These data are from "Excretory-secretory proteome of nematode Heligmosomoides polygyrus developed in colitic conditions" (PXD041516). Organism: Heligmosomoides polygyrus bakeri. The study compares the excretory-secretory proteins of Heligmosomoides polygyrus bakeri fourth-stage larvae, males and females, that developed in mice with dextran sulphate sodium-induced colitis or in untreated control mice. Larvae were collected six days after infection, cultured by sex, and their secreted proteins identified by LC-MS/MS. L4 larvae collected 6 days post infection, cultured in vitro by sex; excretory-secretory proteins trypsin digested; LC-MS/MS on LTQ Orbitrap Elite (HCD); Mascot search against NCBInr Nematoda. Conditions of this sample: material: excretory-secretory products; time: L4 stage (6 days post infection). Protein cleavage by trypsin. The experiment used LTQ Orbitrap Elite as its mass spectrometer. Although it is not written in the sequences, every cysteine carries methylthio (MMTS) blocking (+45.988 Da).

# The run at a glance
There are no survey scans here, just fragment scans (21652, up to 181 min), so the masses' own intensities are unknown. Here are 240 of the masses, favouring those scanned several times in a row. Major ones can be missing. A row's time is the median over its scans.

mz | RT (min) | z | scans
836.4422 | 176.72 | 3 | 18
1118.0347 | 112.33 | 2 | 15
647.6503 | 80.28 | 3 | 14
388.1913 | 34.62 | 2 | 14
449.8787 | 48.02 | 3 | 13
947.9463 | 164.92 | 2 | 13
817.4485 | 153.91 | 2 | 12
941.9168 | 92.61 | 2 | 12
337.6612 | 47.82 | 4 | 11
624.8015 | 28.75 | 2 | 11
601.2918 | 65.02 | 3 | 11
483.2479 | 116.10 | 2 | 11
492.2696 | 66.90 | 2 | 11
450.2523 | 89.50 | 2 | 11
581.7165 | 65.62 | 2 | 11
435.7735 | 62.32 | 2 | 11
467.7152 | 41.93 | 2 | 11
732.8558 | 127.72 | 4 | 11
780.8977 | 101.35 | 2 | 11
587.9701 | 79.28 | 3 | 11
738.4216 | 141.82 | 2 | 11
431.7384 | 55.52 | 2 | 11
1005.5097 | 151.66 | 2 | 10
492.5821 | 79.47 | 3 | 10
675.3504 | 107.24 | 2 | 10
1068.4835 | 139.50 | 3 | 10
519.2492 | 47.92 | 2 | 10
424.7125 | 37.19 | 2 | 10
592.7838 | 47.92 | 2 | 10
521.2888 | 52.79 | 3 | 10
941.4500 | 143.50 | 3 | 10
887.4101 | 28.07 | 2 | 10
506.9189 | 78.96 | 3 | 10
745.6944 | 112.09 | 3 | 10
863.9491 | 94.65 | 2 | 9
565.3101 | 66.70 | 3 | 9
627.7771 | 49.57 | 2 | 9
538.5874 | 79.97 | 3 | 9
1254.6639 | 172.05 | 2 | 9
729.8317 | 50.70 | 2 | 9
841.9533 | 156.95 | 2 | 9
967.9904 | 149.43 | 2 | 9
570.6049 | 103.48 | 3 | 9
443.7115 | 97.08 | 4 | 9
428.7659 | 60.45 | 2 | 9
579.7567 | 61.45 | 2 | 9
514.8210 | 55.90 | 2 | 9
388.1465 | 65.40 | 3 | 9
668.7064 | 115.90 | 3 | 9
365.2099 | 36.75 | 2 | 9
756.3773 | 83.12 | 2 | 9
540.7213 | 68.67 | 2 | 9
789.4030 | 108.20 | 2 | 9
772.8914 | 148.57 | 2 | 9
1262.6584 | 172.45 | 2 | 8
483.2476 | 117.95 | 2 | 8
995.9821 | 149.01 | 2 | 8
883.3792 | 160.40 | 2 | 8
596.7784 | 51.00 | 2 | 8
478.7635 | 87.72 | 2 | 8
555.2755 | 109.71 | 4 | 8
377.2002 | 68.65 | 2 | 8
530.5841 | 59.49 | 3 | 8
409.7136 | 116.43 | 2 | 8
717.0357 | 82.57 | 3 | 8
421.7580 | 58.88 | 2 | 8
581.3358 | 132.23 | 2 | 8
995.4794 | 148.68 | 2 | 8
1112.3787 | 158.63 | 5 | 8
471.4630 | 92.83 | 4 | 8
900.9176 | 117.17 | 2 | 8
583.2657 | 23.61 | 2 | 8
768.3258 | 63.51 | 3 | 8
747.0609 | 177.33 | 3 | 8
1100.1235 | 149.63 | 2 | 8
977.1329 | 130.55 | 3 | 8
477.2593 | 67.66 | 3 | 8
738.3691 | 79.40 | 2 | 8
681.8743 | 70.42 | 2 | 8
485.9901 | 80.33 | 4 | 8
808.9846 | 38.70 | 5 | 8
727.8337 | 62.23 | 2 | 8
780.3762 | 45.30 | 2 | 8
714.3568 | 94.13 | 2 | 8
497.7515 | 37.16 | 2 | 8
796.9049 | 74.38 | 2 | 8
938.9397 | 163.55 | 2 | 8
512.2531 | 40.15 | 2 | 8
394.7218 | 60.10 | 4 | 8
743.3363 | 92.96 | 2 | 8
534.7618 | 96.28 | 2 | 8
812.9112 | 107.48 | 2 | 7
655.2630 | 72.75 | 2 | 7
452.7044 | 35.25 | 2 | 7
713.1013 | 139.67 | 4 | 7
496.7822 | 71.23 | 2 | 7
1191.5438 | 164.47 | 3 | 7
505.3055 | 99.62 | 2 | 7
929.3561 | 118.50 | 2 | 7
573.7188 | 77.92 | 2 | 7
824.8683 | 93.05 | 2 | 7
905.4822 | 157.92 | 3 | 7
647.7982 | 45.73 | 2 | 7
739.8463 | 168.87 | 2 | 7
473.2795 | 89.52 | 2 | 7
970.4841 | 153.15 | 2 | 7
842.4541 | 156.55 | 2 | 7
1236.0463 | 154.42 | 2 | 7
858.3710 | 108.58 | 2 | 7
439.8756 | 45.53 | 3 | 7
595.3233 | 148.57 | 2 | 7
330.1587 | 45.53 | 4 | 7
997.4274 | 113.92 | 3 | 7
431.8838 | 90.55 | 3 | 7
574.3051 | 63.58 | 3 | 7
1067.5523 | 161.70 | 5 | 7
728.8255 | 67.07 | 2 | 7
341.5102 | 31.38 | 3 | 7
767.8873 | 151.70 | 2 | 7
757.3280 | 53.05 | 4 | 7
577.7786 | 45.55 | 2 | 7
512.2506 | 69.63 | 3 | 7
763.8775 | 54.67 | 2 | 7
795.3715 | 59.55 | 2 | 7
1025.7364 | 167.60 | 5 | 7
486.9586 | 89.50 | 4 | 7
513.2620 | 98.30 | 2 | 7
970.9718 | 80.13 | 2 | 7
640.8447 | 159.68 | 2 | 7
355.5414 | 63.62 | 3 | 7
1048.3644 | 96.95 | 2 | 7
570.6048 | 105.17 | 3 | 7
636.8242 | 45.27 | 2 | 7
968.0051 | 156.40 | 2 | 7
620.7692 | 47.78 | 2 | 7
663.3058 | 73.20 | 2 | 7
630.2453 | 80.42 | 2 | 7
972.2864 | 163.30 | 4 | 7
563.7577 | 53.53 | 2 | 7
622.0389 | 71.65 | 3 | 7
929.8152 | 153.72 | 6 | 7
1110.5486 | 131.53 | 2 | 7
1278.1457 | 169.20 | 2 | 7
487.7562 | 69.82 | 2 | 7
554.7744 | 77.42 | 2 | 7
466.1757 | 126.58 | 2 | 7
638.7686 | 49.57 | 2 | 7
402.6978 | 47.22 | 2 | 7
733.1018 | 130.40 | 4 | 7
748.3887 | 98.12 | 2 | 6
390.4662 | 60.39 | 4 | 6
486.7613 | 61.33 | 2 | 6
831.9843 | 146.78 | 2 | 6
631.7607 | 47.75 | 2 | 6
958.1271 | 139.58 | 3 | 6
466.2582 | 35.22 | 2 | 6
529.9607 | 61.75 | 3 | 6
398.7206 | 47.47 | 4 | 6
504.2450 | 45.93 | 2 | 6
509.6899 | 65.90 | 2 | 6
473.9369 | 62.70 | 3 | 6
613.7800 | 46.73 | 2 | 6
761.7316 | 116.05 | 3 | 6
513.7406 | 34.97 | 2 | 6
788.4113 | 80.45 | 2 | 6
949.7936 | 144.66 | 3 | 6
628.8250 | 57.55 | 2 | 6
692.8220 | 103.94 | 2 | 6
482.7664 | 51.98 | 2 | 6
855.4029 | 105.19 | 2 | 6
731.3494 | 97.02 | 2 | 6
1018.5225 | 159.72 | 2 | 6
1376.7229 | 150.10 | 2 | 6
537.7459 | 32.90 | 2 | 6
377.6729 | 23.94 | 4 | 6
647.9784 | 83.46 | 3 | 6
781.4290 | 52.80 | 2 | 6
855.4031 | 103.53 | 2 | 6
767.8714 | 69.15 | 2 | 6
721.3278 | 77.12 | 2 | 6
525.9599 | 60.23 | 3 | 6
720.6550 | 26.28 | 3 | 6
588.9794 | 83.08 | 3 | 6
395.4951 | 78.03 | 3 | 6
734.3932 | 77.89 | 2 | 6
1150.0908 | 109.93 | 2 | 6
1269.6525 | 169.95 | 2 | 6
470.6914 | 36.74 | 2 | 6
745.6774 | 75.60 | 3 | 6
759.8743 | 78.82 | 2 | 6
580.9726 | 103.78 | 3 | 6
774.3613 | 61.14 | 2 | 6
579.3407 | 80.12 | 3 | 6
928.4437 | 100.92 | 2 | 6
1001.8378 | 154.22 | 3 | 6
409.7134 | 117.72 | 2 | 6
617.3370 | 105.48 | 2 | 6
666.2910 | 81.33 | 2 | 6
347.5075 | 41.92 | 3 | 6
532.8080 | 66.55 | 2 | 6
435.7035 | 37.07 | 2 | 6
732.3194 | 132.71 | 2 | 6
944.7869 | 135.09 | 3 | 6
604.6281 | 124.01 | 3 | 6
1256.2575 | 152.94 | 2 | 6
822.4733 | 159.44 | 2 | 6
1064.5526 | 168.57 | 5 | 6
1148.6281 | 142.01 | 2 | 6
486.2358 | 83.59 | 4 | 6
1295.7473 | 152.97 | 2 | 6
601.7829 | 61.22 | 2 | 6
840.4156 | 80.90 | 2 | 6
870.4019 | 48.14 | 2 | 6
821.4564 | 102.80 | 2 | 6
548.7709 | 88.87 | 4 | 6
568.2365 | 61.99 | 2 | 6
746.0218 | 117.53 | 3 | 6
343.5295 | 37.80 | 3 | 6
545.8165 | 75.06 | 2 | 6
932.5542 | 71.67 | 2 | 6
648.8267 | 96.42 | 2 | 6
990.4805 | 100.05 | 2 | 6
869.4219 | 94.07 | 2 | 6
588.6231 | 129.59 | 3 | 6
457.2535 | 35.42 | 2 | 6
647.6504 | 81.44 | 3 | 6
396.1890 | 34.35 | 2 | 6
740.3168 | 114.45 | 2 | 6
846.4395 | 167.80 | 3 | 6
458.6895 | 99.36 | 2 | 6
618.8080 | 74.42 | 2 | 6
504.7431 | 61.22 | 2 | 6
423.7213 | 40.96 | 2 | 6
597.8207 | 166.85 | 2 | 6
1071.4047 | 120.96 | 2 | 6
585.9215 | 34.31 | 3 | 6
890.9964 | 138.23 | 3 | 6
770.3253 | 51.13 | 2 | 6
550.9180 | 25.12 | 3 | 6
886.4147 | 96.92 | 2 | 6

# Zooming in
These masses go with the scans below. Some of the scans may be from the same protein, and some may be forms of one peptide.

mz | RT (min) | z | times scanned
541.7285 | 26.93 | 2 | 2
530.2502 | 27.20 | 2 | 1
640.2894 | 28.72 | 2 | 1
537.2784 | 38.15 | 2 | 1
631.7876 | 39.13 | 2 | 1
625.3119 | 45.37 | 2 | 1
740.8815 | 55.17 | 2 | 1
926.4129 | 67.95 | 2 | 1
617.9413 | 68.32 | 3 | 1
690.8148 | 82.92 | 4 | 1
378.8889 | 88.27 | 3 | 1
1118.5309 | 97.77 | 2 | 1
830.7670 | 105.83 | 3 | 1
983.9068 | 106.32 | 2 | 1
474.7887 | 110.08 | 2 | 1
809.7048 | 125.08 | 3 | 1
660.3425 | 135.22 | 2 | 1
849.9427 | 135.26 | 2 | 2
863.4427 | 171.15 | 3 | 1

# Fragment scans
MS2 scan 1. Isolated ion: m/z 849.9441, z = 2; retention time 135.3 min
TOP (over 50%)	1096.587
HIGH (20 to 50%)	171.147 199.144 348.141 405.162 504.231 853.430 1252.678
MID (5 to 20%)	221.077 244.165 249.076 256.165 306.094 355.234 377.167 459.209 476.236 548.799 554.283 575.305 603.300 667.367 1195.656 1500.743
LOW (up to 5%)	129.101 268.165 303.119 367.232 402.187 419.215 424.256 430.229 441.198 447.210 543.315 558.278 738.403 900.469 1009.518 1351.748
Top candidate: VVCVGVPVDELLADPK
Match confidence: almost certain, 99%
From: Alanine--tRNA ligase (HPBE_LOCUS6627, A0A3P7Y888)
Interpreted peaks: y1-H2O = 129.101 | a2 = 171.147 | b2 = 199.144 | y2 = 244.165 | int. VGV = 256.165 | int. CVG = 306.094 | b3 = 348.141 | int. VCVG = 405.162 | a4 = 419.215 | y4 = 430.229 | int. PVDE = 441.198 | b4 = 447.210 | a5 = 476.236 | b5 = 504.231 | y5 = 543.315 | y10(2+) = 548.799 | int. PVDEL = 554.283 | a6 = 575.305 | b6 = 603.300 | y13-H2O(2+) = 667.367 | y8 = 900.469 | y10 = 1096.587 | y11 = 1195.656 | y12 = 1252.678 | y13 = 1351.748 | y14 = 1500.743

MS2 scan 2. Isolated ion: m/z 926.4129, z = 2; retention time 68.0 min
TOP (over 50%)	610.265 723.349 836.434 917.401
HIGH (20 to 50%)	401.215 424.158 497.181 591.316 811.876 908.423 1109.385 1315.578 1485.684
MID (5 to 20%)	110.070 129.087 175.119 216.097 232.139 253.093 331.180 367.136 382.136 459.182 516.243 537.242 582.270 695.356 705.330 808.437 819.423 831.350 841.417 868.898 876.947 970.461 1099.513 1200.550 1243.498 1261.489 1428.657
Top candidate: DNHGIDTEESYPYVGR
Match confidence: almost certain, 99%
From: Cathepsin L-like (HPBE_LOCUS21889, A0A183GH66)
Interpreted peaks: immonium H = 110.070 | y1 = 175.119 | y2 = 232.139 | b3 = 367.136 | b4 = 424.158 | b5 = 537.242 | y5 = 591.316 | y14(2+) = 811.876 | y7 = 841.417 | y15(2+) = 868.898 | precursor-H2O(2+) = 917.401 | y8 = 970.461 | y9 = 1099.513 | y10 = 1200.550 | b11-H2O = 1243.498 | b11 = 1261.489 | y11 = 1315.578 | y12 = 1428.657 | y13 = 1485.684

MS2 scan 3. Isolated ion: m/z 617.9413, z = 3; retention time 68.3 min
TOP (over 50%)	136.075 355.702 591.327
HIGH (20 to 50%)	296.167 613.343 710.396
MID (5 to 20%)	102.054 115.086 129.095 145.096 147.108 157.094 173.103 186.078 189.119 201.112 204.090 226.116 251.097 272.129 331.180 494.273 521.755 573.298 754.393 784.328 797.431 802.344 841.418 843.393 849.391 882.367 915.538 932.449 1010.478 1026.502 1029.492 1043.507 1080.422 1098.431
Top candidate: DNHGIDTEESYPYVGR
Match confidence: highly likely, 90%
From: Cathepsin L-like (HPBE_LOCUS21889, A0A183GH66)
Interpreted peaks: immonium E = 102.054 | immonium Y = 136.075 | y5(2+) = 296.167 | y4 = 494.273 | y5 = 591.327 | y6 = 754.393 | b14-NH3(2+) = 802.344 | y7 = 841.418 | b8 = 882.367 | b10-H2O = 1080.422 | b10 = 1098.431

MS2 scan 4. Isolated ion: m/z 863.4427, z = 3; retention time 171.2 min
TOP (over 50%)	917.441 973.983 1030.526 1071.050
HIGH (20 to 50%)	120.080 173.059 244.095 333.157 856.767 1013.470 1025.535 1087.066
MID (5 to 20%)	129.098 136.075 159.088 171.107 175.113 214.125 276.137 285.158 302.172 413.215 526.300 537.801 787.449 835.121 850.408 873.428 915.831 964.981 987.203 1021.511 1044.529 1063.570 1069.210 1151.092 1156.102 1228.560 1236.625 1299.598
Top candidate: DNSVLQETIQRQQAELQEFRR
Match confidence: less likely, 25%
Competing matches: FQGIPDLLELDHLTVSGDVWFGK at M+2 (less likely, 20%); something else (about even, 55%)
Another sequence also explains some of the peaks.
Interpreted peaks, taking the likeliest candidate: immonium F = 120.080 | y16-H2O(2+) = 1021.511 | y16(2+) = 1030.526 | y17(2+) = 1087.066

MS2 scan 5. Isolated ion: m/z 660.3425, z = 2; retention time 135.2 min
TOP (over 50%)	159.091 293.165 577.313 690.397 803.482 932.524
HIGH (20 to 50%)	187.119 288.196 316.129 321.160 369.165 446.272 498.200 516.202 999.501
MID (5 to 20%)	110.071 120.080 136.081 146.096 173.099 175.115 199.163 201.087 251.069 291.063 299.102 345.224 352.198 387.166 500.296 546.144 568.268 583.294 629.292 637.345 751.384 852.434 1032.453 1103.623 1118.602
Top candidate: EAWEILMTGLR at M+1
Match confidence: highly likely, 90%
From: Uncharacterized protein (HPBE_LOCUS12631, A0A3P8ANF3)
Interpreted peaks: immonium W = 159.091 | b2 = 201.087 | int. WE = 316.129 | y3 = 345.224 | b3 = 387.166 | y4 = 446.272 | b4-H2O = 498.200 | y5 = 577.313 | b5 = 629.292 | y6 = 690.397 | y7 = 803.482 | y8 = 932.524 | y9 = 1118.602

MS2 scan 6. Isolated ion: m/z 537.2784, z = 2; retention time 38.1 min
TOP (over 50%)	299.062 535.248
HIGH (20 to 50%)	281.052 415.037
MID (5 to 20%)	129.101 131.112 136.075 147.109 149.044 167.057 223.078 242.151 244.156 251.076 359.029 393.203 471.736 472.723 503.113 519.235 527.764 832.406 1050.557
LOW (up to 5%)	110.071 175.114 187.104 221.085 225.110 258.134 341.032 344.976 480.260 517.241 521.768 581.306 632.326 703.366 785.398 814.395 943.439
Top candidate: LQEALDQEK
Match confidence: more likely than not, 70%
Competing matches: IQELNEAEK (less likely, 20%)
Another sequence also explains some of the peaks.
From: SAP domain-containing protein (HPBE_LOCUS18973, A0A3P8ENN8), if the peptide is right
Interpreted peaks, taking the likeliest candidate: b2 = 242.151 | y8-H2O(2+) = 471.736 | y5 = 632.326 | y6 = 703.366 | y7-H2O = 814.395 | y7 = 832.406 | y8-NH3 = 943.439

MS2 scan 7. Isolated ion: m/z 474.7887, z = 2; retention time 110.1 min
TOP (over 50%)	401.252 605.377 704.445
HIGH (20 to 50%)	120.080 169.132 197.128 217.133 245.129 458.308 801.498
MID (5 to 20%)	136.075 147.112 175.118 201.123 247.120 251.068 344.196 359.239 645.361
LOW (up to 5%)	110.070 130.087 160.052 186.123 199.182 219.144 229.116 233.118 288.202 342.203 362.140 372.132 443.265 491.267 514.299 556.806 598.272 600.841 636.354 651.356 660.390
Top candidate: FPVFVIAR
Match confidence: almost certain, 99%
From: Lipocln_cytosolic_FA-bd_dom domain-containing protein (HPBE_LOCUS26372, A0A183GUK3)
Interpreted peaks: immonium F = 120.080 | int. PV-CO = 169.132 | y1 = 175.118 | int. PV = 197.128 | a2 = 217.133 | b2 = 245.129 | b3 = 344.196 | y3 = 359.239 | y7(2+) = 401.252 | int. PVFV = 443.265 | y4 = 458.308 | b4 = 491.267 | y5 = 605.377 | y6 = 704.445 | y7 = 801.498

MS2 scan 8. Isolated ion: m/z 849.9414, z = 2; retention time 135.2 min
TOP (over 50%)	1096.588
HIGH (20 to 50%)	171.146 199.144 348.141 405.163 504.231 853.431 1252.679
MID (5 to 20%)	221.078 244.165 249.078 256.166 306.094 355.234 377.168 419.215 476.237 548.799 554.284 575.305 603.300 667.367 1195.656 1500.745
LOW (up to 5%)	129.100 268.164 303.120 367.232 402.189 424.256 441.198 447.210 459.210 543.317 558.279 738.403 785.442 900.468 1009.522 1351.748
The same precursor as scan 1 and at about the same time. The peaks in common include that scan's y5, y8, y10, y10(2+), y11, y12, y13 and y14.
Top candidate: VVCVGVPVDELLADPK
Match confidence: almost certain, 99%
From: Alanine--tRNA ligase (HPBE_LOCUS6627, A0A3P7Y888)
Interpreted peaks: b2 = 199.144 | y2 = 244.165 | int. VGV = 256.166 | int. CVG = 306.094 | b3 = 348.141 | int. VCVG = 405.163 | a4 = 419.215 | int. PVDE = 441.198 | b4 = 447.210 | a5 = 476.237 | b5 = 504.231 | y5 = 543.317 | y10(2+) = 548.799 | int. PVDEL = 554.284 | a6 = 575.305 | b6 = 603.300 | y13-H2O(2+) = 667.367 | y7 = 785.442 | y8 = 900.468 | y10 = 1096.588 | y11 = 1195.656 | y12 = 1252.679 | y13 = 1351.748 | y14 = 1500.745

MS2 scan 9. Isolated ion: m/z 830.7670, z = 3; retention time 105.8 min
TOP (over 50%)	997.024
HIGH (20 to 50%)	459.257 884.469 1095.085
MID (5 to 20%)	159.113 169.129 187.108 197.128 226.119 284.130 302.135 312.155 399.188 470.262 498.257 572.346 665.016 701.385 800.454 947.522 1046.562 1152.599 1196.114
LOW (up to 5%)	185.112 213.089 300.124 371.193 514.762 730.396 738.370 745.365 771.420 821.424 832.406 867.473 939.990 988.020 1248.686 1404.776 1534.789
Top candidate: VSDPVPQPEHGVTTVFVELPNTK
Match confidence: almost certain, 99%
From: Methylmalonyl-CoA epimerase, mitochondrial (HPBE_LOCUS1601, A0A183F608)
Interpreted peaks: a2 = 159.113 | b2 = 187.108 | int. PV = 197.128 | int. DP = 213.089 | int. PQ = 226.119 | b3 = 302.135 | int. DPV = 312.155 | a4 = 371.193 | b4 = 399.188 | y4 = 459.257 | a5 = 470.262 | b5 = 498.257 | y5 = 572.346 | y6 = 701.385 | y20(3+) = 730.396 | y14(2+) = 771.420 | y7 = 800.454 | y16(2+) = 884.469 | y17-NH3(2+) = 939.990 | y8 = 947.522 | y18-H2O(2+) = 988.020 | y18(2+) = 997.024 | y19(2+) = 1046.562 | y20(2+) = 1095.085 | y21(2+) = 1152.599 | y22(2+) = 1196.114 | y11 = 1248.686 | y13 = 1404.776

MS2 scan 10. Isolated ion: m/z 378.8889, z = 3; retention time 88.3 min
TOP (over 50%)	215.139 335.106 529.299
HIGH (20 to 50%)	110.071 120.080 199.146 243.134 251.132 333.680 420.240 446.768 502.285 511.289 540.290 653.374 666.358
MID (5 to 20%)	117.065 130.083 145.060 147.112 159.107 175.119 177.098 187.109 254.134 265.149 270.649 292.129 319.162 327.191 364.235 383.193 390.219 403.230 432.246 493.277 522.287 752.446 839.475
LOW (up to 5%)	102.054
Top candidate: LELLHPLGDK
Match confidence: almost certain, 99%
From: Methylmalonyl-CoA epimerase, mitochondrial (HPBE_LOCUS1601, A0A183F608)
Interpreted peaks: immonium E = 102.054 | immonium H = 110.071 | y1 = 147.112 | a2 = 215.139 | b2 = 243.134 | y3 = 319.162 | y6(2+) = 333.680 | int. LLH = 364.235 | int. PLGD = 383.193 | y7(2+) = 390.219 | y4 = 432.246 | y8(2+) = 446.768 | int. ELLH = 493.277 | y9-H2O(2+) = 502.285 | y9(2+) = 511.289 | y5 = 529.299 | y6 = 666.358

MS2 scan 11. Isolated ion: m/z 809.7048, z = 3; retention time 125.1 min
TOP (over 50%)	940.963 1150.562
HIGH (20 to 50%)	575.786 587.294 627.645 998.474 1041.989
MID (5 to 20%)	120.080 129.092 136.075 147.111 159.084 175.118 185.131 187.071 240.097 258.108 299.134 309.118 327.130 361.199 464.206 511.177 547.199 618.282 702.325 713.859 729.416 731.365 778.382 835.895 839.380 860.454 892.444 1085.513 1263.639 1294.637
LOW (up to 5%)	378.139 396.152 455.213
Top candidate: EGASSDPLDEYLPITHDPEWR
Match confidence: almost certain, 99%
From: Uncharacterized protein (HPBE_LOCUS12631, A0A3P8ANF3)
Interpreted peaks: immonium Y = 136.075 | y1 = 175.118 | b2 = 187.071 | b3-H2O = 240.097 | b3 = 258.108 | b4-H2O = 327.130 | y2 = 361.199 | int. PLDE = 455.213 | b6 = 547.199 | y9(2+) = 575.786 | y4 = 587.294 | y5 = 702.325 | y11(2+) = 713.859 | int. PLDEYL = 731.365 | y12(2+) = 778.382 | y13(2+) = 835.895 | y6 = 839.380 | y14(2+) = 892.444 | y15(2+) = 940.963 | y16(2+) = 998.474 | y17(2+) = 1041.989 | y18(2+) = 1085.513 | y9 = 1150.562 | y10 = 1263.639

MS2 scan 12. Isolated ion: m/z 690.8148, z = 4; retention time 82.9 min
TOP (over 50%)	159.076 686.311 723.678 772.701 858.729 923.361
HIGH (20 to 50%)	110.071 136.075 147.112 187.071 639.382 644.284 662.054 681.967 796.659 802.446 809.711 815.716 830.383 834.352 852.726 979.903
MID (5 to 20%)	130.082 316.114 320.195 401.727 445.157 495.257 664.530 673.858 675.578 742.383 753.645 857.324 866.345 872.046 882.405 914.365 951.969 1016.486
Top candidate: DAEEFHESGSTSHESTNIYHEILK
Match confidence: almost certain, 99%
From: PALP domain-containing protein (HPBE_LOCUS16587, A0A3P8AQB9)
Interpreted peaks: immonium H = 110.071 | immonium Y = 136.075 | y1 = 147.112 | a2 = 159.076 | b2 = 187.071 | b3 = 316.114 | y5(2+) = 320.195 | y6(2+) = 401.727 | b4 = 445.157 | y12(3+) = 495.257 | y5 = 639.382 | y23(4+) = 662.054 | precursor-H2O(4+) = 686.311 | y19(3+) = 723.678 | y12(2+) = 742.383 | b20(3+) = 753.645 | y20(3+) = 772.701 | b21(3+) = 796.659 | y6 = 802.446 | y21(3+) = 815.716 | b22(3+) = 834.352 | y22(3+) = 858.729 | b16(2+) = 866.345 | b23(3+) = 872.046 | y23(3+) = 882.405 | b17-H2O(2+) = 914.365 | b17(2+) = 923.361 | y17(2+) = 951.969 | b18(2+) = 979.903 | y18(2+) = 1016.486

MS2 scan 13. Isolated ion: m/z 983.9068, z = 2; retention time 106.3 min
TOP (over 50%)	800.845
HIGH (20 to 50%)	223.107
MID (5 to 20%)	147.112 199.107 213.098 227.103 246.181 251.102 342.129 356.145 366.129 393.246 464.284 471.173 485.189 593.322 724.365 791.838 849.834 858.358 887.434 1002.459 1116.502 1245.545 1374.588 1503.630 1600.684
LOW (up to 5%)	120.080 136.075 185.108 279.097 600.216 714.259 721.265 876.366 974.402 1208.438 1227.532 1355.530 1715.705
Top candidate: SYDPEEENDYMEAFVK at M+1
Match confidence: almost certain, 99%
From: Cathepsin L-like (HPBE_LOCUS21889, A0A183GH66)
Interpreted peaks: immonium F = 120.080 | immonium Y = 136.075 | y1 = 147.112 | int. PE-CO = 199.107 | a2 = 223.107 | int. PE = 227.103 | y2 = 246.181 | b2 = 251.102 | int. YD = 279.097 | int. DPE = 342.129 | int. PEE = 356.145 | b3 = 366.129 | y3 = 393.246 | y4 = 464.284 | int. DPEE = 471.173 | int. PEEE = 485.189 | int. PEEEND = 714.259 | b6 = 721.265 | y6 = 724.365 | y13-H2O(2+) = 791.838 | y13(2+) = 800.845 | y14(2+) = 858.358 | y7 = 887.434 | precursor-H2O(2+) = 974.402 | y8 = 1002.459 | y9 = 1116.502 | y10-H2O = 1227.532 | y10 = 1245.545 | y11 = 1374.588 | y12 = 1503.630 | y13 = 1600.684 | y14 = 1715.705

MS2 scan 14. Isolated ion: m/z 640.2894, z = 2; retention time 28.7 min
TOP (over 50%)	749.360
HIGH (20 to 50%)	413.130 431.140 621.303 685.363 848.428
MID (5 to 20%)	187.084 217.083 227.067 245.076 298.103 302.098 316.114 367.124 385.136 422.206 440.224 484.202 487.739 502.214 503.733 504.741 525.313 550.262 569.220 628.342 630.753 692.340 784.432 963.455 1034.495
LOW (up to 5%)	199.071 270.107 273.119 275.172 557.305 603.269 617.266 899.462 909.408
Top candidate: EDADVGAAQM[+15.9949]GAK at M+1
Match confidence: almost certain, 99%
From: proline--tRNA ligase (HPBE_LOCUS5599, A0A3P7XHK6)
Interpreted peaks: a2 = 217.083 | b2-H2O = 227.067 | b2 = 245.076 | y3 = 275.172 | b3-H2O = 298.103 | int. DAD = 302.098 | b3 = 316.114 | b4-H2O = 413.130 | y4 = 422.206 | b4 = 431.140 | y5 = 550.262 | y6-CH4SO = 557.305 | b6-H2O = 569.220 | y6 = 621.303 | y7-CH4SO = 628.342 | y8-CH4SO = 685.363 | y7 = 692.340 | y8 = 749.360 | y9-CH4SO = 784.432 | y9 = 848.428 | y10-CH4SO = 899.462 | y10 = 963.455 | y11 = 1034.495

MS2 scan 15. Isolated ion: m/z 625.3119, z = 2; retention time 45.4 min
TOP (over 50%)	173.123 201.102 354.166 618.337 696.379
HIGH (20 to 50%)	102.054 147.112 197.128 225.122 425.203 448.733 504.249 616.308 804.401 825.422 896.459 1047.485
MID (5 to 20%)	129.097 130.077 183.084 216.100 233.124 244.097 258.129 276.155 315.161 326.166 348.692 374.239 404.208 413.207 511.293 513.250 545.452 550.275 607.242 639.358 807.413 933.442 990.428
Top candidate: [-17.0265]-QIEAEGGAHNIK
Match confidence: almost certain, 99%
From: EF-hand domain-containing protein (HPBE_LOCUS15079, A0A183G1K0)
Interpreted peaks: immonium E = 102.054 | y1 = 147.112 | a2 = 197.128 | b2 = 225.122 | y7(2+) = 348.692 | b3 = 354.166 | y3 = 374.239 | y8-H2O(2+) = 404.208 | b4 = 425.203 | y9(2+) = 448.733 | y10-H2O(2+) = 504.249 | y4 = 511.293 | y10(2+) = 513.250 | precursor-H2O(2+) = 616.308 | y6 = 639.358 | y7 = 696.379 | y8-H2O = 807.413 | y8 = 825.422 | y9 = 896.459 | b10 = 990.428

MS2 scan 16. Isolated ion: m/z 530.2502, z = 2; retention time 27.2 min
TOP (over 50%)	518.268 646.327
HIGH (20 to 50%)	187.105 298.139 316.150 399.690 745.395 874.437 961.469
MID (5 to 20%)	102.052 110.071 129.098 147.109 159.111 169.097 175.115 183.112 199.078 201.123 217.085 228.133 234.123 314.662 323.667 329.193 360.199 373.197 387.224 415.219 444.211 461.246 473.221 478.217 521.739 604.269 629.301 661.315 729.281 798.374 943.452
Top candidate: NFHAEDQAK
Match confidence: about even, 50%
Competing matches: something else (about even, 50%)
From: PALP domain-containing protein (HPBE_LOCUS16587, A0A3P8AQB9), if the peptide is right
Interpreted peaks: immonium H = 110.071 | y2-NH3 = 201.123 | a2 = 234.123 | y7(2+) = 399.690 | y4-NH3 = 444.211 | y8(2+) = 473.221 | precursor-NH3(2+) = 521.739 | y6 = 661.315 | y7 = 798.374

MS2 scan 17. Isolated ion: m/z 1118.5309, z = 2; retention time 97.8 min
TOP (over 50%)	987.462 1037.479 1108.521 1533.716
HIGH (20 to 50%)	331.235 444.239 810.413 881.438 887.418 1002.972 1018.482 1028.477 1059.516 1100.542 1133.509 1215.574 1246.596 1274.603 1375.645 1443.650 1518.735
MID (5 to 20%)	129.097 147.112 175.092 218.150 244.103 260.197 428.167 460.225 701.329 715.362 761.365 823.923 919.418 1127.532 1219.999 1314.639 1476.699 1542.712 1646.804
Top candidate: DIGADDKGFVDLPEGDEEALK at M+3
Match confidence: almost certain, 99%
From: Cathepsin L-like (HPBE_LOCUS21889, A0A183GH66)
Interpreted peaks: y1 = 147.112 | y2 = 260.197 | y3 = 331.235 | y7 = 761.365 | y15(2+) = 823.923 | y16(2+) = 881.438 | b9 = 919.418 | y9 = 987.462 | y19(2+) = 1002.972 | b10 = 1018.482 | y20(2+) = 1059.516 | y10 = 1100.542 | precursor-NH3(2+) = 1108.521 | b11 = 1133.509 | y11 = 1215.574 | b12 = 1246.596 | y12 = 1314.639 | y14 = 1518.735 | y15 = 1646.804

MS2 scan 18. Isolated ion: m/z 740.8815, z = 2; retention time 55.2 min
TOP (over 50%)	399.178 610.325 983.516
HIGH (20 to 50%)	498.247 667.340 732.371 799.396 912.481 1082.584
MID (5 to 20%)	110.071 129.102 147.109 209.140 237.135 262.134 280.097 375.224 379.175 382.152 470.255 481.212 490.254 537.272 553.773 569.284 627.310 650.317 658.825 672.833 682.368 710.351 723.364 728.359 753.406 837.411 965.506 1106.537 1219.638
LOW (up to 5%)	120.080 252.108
Top candidate: FNHVAIATHDLDK
Match confidence: almost certain, 99%
From: Methylmalonyl-CoA epimerase, mitochondrial (HPBE_LOCUS1601, A0A183F608)
Interpreted peaks: immonium H = 110.071 | immonium F = 120.080 | y1-H2O = 129.102 | int. HV-CO = 209.140 | int. HV = 237.135 | int. NH = 252.108 | y3 = 375.224 | b3-NH3 = 382.152 | b3 = 399.178 | a4 = 470.255 | y4 = 490.254 | b4 = 498.247 | b10(2+) = 553.773 | b5 = 569.284 | y5 = 627.310 | b12-H2O(2+) = 658.825 | b6 = 682.368 | y6-H2O = 710.351 | y6 = 728.359 | precursor-NH3(2+) = 732.371 | b7 = 753.406 | y7 = 799.396 | y8 = 912.481 | y9-H2O = 965.506 | y9 = 983.516 | y10 = 1082.584 | b10 = 1106.537

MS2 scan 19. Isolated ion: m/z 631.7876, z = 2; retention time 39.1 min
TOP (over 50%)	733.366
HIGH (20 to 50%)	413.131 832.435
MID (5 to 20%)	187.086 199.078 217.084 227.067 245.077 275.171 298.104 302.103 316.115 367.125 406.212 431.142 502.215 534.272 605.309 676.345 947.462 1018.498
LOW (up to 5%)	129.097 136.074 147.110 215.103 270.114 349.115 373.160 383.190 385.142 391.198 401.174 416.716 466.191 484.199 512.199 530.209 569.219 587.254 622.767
Top candidate: EDADVGAAQMGAK
Match confidence: almost certain, 99%
From: proline--tRNA ligase (HPBE_LOCUS5599, A0A3P7XHK6)
Interpreted peaks: int. DV = 215.103 | a2 = 217.084 | b2-H2O = 227.067 | b2 = 245.077 | y3 = 275.171 | b3-H2O = 298.104 | b3 = 316.115 | y4 = 406.212 | b4-H2O = 413.131 | y9(2+) = 416.716 | b4 = 431.142 | a5 = 502.215 | b5-H2O = 512.199 | b5 = 530.209 | y5 = 534.272 | b6-H2O = 569.219 | y6 = 605.309 | y7 = 676.345 | y8 = 733.366 | y9 = 832.435 | y10 = 947.462 | y11 = 1018.498

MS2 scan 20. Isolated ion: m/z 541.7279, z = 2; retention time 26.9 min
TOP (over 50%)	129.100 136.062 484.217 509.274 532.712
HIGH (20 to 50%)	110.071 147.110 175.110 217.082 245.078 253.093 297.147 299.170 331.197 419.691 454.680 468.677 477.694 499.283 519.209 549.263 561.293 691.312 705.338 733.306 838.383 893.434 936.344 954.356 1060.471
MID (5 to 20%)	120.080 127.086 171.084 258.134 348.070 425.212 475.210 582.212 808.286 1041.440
Top candidate: no reliable match

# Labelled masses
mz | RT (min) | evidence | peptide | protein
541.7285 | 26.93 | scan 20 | no label | -
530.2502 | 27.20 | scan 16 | NFHAEDQAK (uncertain) | PALP domain-containing protein (A0A3P8AQB9), if the peptide is right
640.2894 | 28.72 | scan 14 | EDADVGAAQM[+15.9949]GAK at M+1 | proline--tRNA ligase (A0A3P7XHK6)
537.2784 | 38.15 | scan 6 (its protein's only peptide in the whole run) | LQEALDQEK (uncertain) | SAP domain-containing protein (A0A3P8ENN8), if the peptide is right (rests on one peptide)
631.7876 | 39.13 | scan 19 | EDADVGAAQMGAK | proline--tRNA ligase (A0A3P7XHK6)
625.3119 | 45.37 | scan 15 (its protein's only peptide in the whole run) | [-17.0265]-QIEAEGGAHNIK | EF-hand domain-containing protein (A0A183G1K0) (rests on one peptide)
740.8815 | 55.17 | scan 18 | FNHVAIATHDLDK | Methylmalonyl-CoA epimerase, mitochondrial (A0A183F608)
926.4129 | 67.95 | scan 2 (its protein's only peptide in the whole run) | DNHGIDTEESYPYVGR | Cathepsin L-like (A0A183GH66) (rests on one peptide)
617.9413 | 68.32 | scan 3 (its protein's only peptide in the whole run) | DNHGIDTEESYPYVGR | Cathepsin L-like (A0A183GH66) (rests on one peptide)
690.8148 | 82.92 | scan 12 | DAEEFHESGSTSHESTNIYHEILK | PALP domain-containing protein (A0A3P8AQB9)
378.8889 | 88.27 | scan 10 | LELLHPLGDK | Methylmalonyl-CoA epimerase, mitochondrial (A0A183F608)
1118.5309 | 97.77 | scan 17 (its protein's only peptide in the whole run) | DIGADDKGFVDLPEGDEEALK at M+3 | Cathepsin L-like (A0A183GH66) (rests on one peptide)
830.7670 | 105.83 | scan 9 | VSDPVPQPEHGVTTVFVELPNTK | Methylmalonyl-CoA epimerase, mitochondrial (A0A183F608)
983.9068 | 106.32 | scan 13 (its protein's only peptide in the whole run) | SYDPEEENDYMEAFVK at M+1 | Cathepsin L-like (A0A183GH66) (rests on one peptide)
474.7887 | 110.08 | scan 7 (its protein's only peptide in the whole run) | FPVFVIAR | Lipocln_cytosolic_FA-bd_dom domain-containing protein (A0A183GUK3) (rests on one peptide)
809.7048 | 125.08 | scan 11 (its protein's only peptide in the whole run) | EGASSDPLDEYLPITHDPEWR | Uncharacterized protein (A0A3P8ANF3) (rests on one peptide)
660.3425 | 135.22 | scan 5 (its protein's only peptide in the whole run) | EAWEILMTGLR at M+1 | Uncharacterized protein (A0A3P8ANF3) (rests on one peptide)
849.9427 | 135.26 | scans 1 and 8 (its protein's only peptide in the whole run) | VVCVGVPVDELLADPK | Alanine--tRNA ligase (A0A3P7Y888) (rests on one peptide)
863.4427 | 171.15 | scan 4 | DNSVLQETIQRQQAELQEFRR (only a guess) | -

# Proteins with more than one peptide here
- Scans 2, 3, 13 and 17: 3 peptides of Cathepsin L-like (HPBE_LOCUS21889, A0A183GH66). These scans cover residues 54-69, 205-220 and 230-250 of its 344 residues.
- Scans 5 and 11: 2 peptides of Uncharacterized protein (HPBE_LOCUS12631, A0A3P8ANF3). These scans cover residues 120-140 and 251-261 of its 1343 residues.
- Scans 9, 10 and 18: 3 peptides of Methylmalonyl-CoA epimerase, mitochondrial (HPBE_LOCUS1601, A0A183F608). These scans cover residues 32-44 and 56-88 of its 159 residues.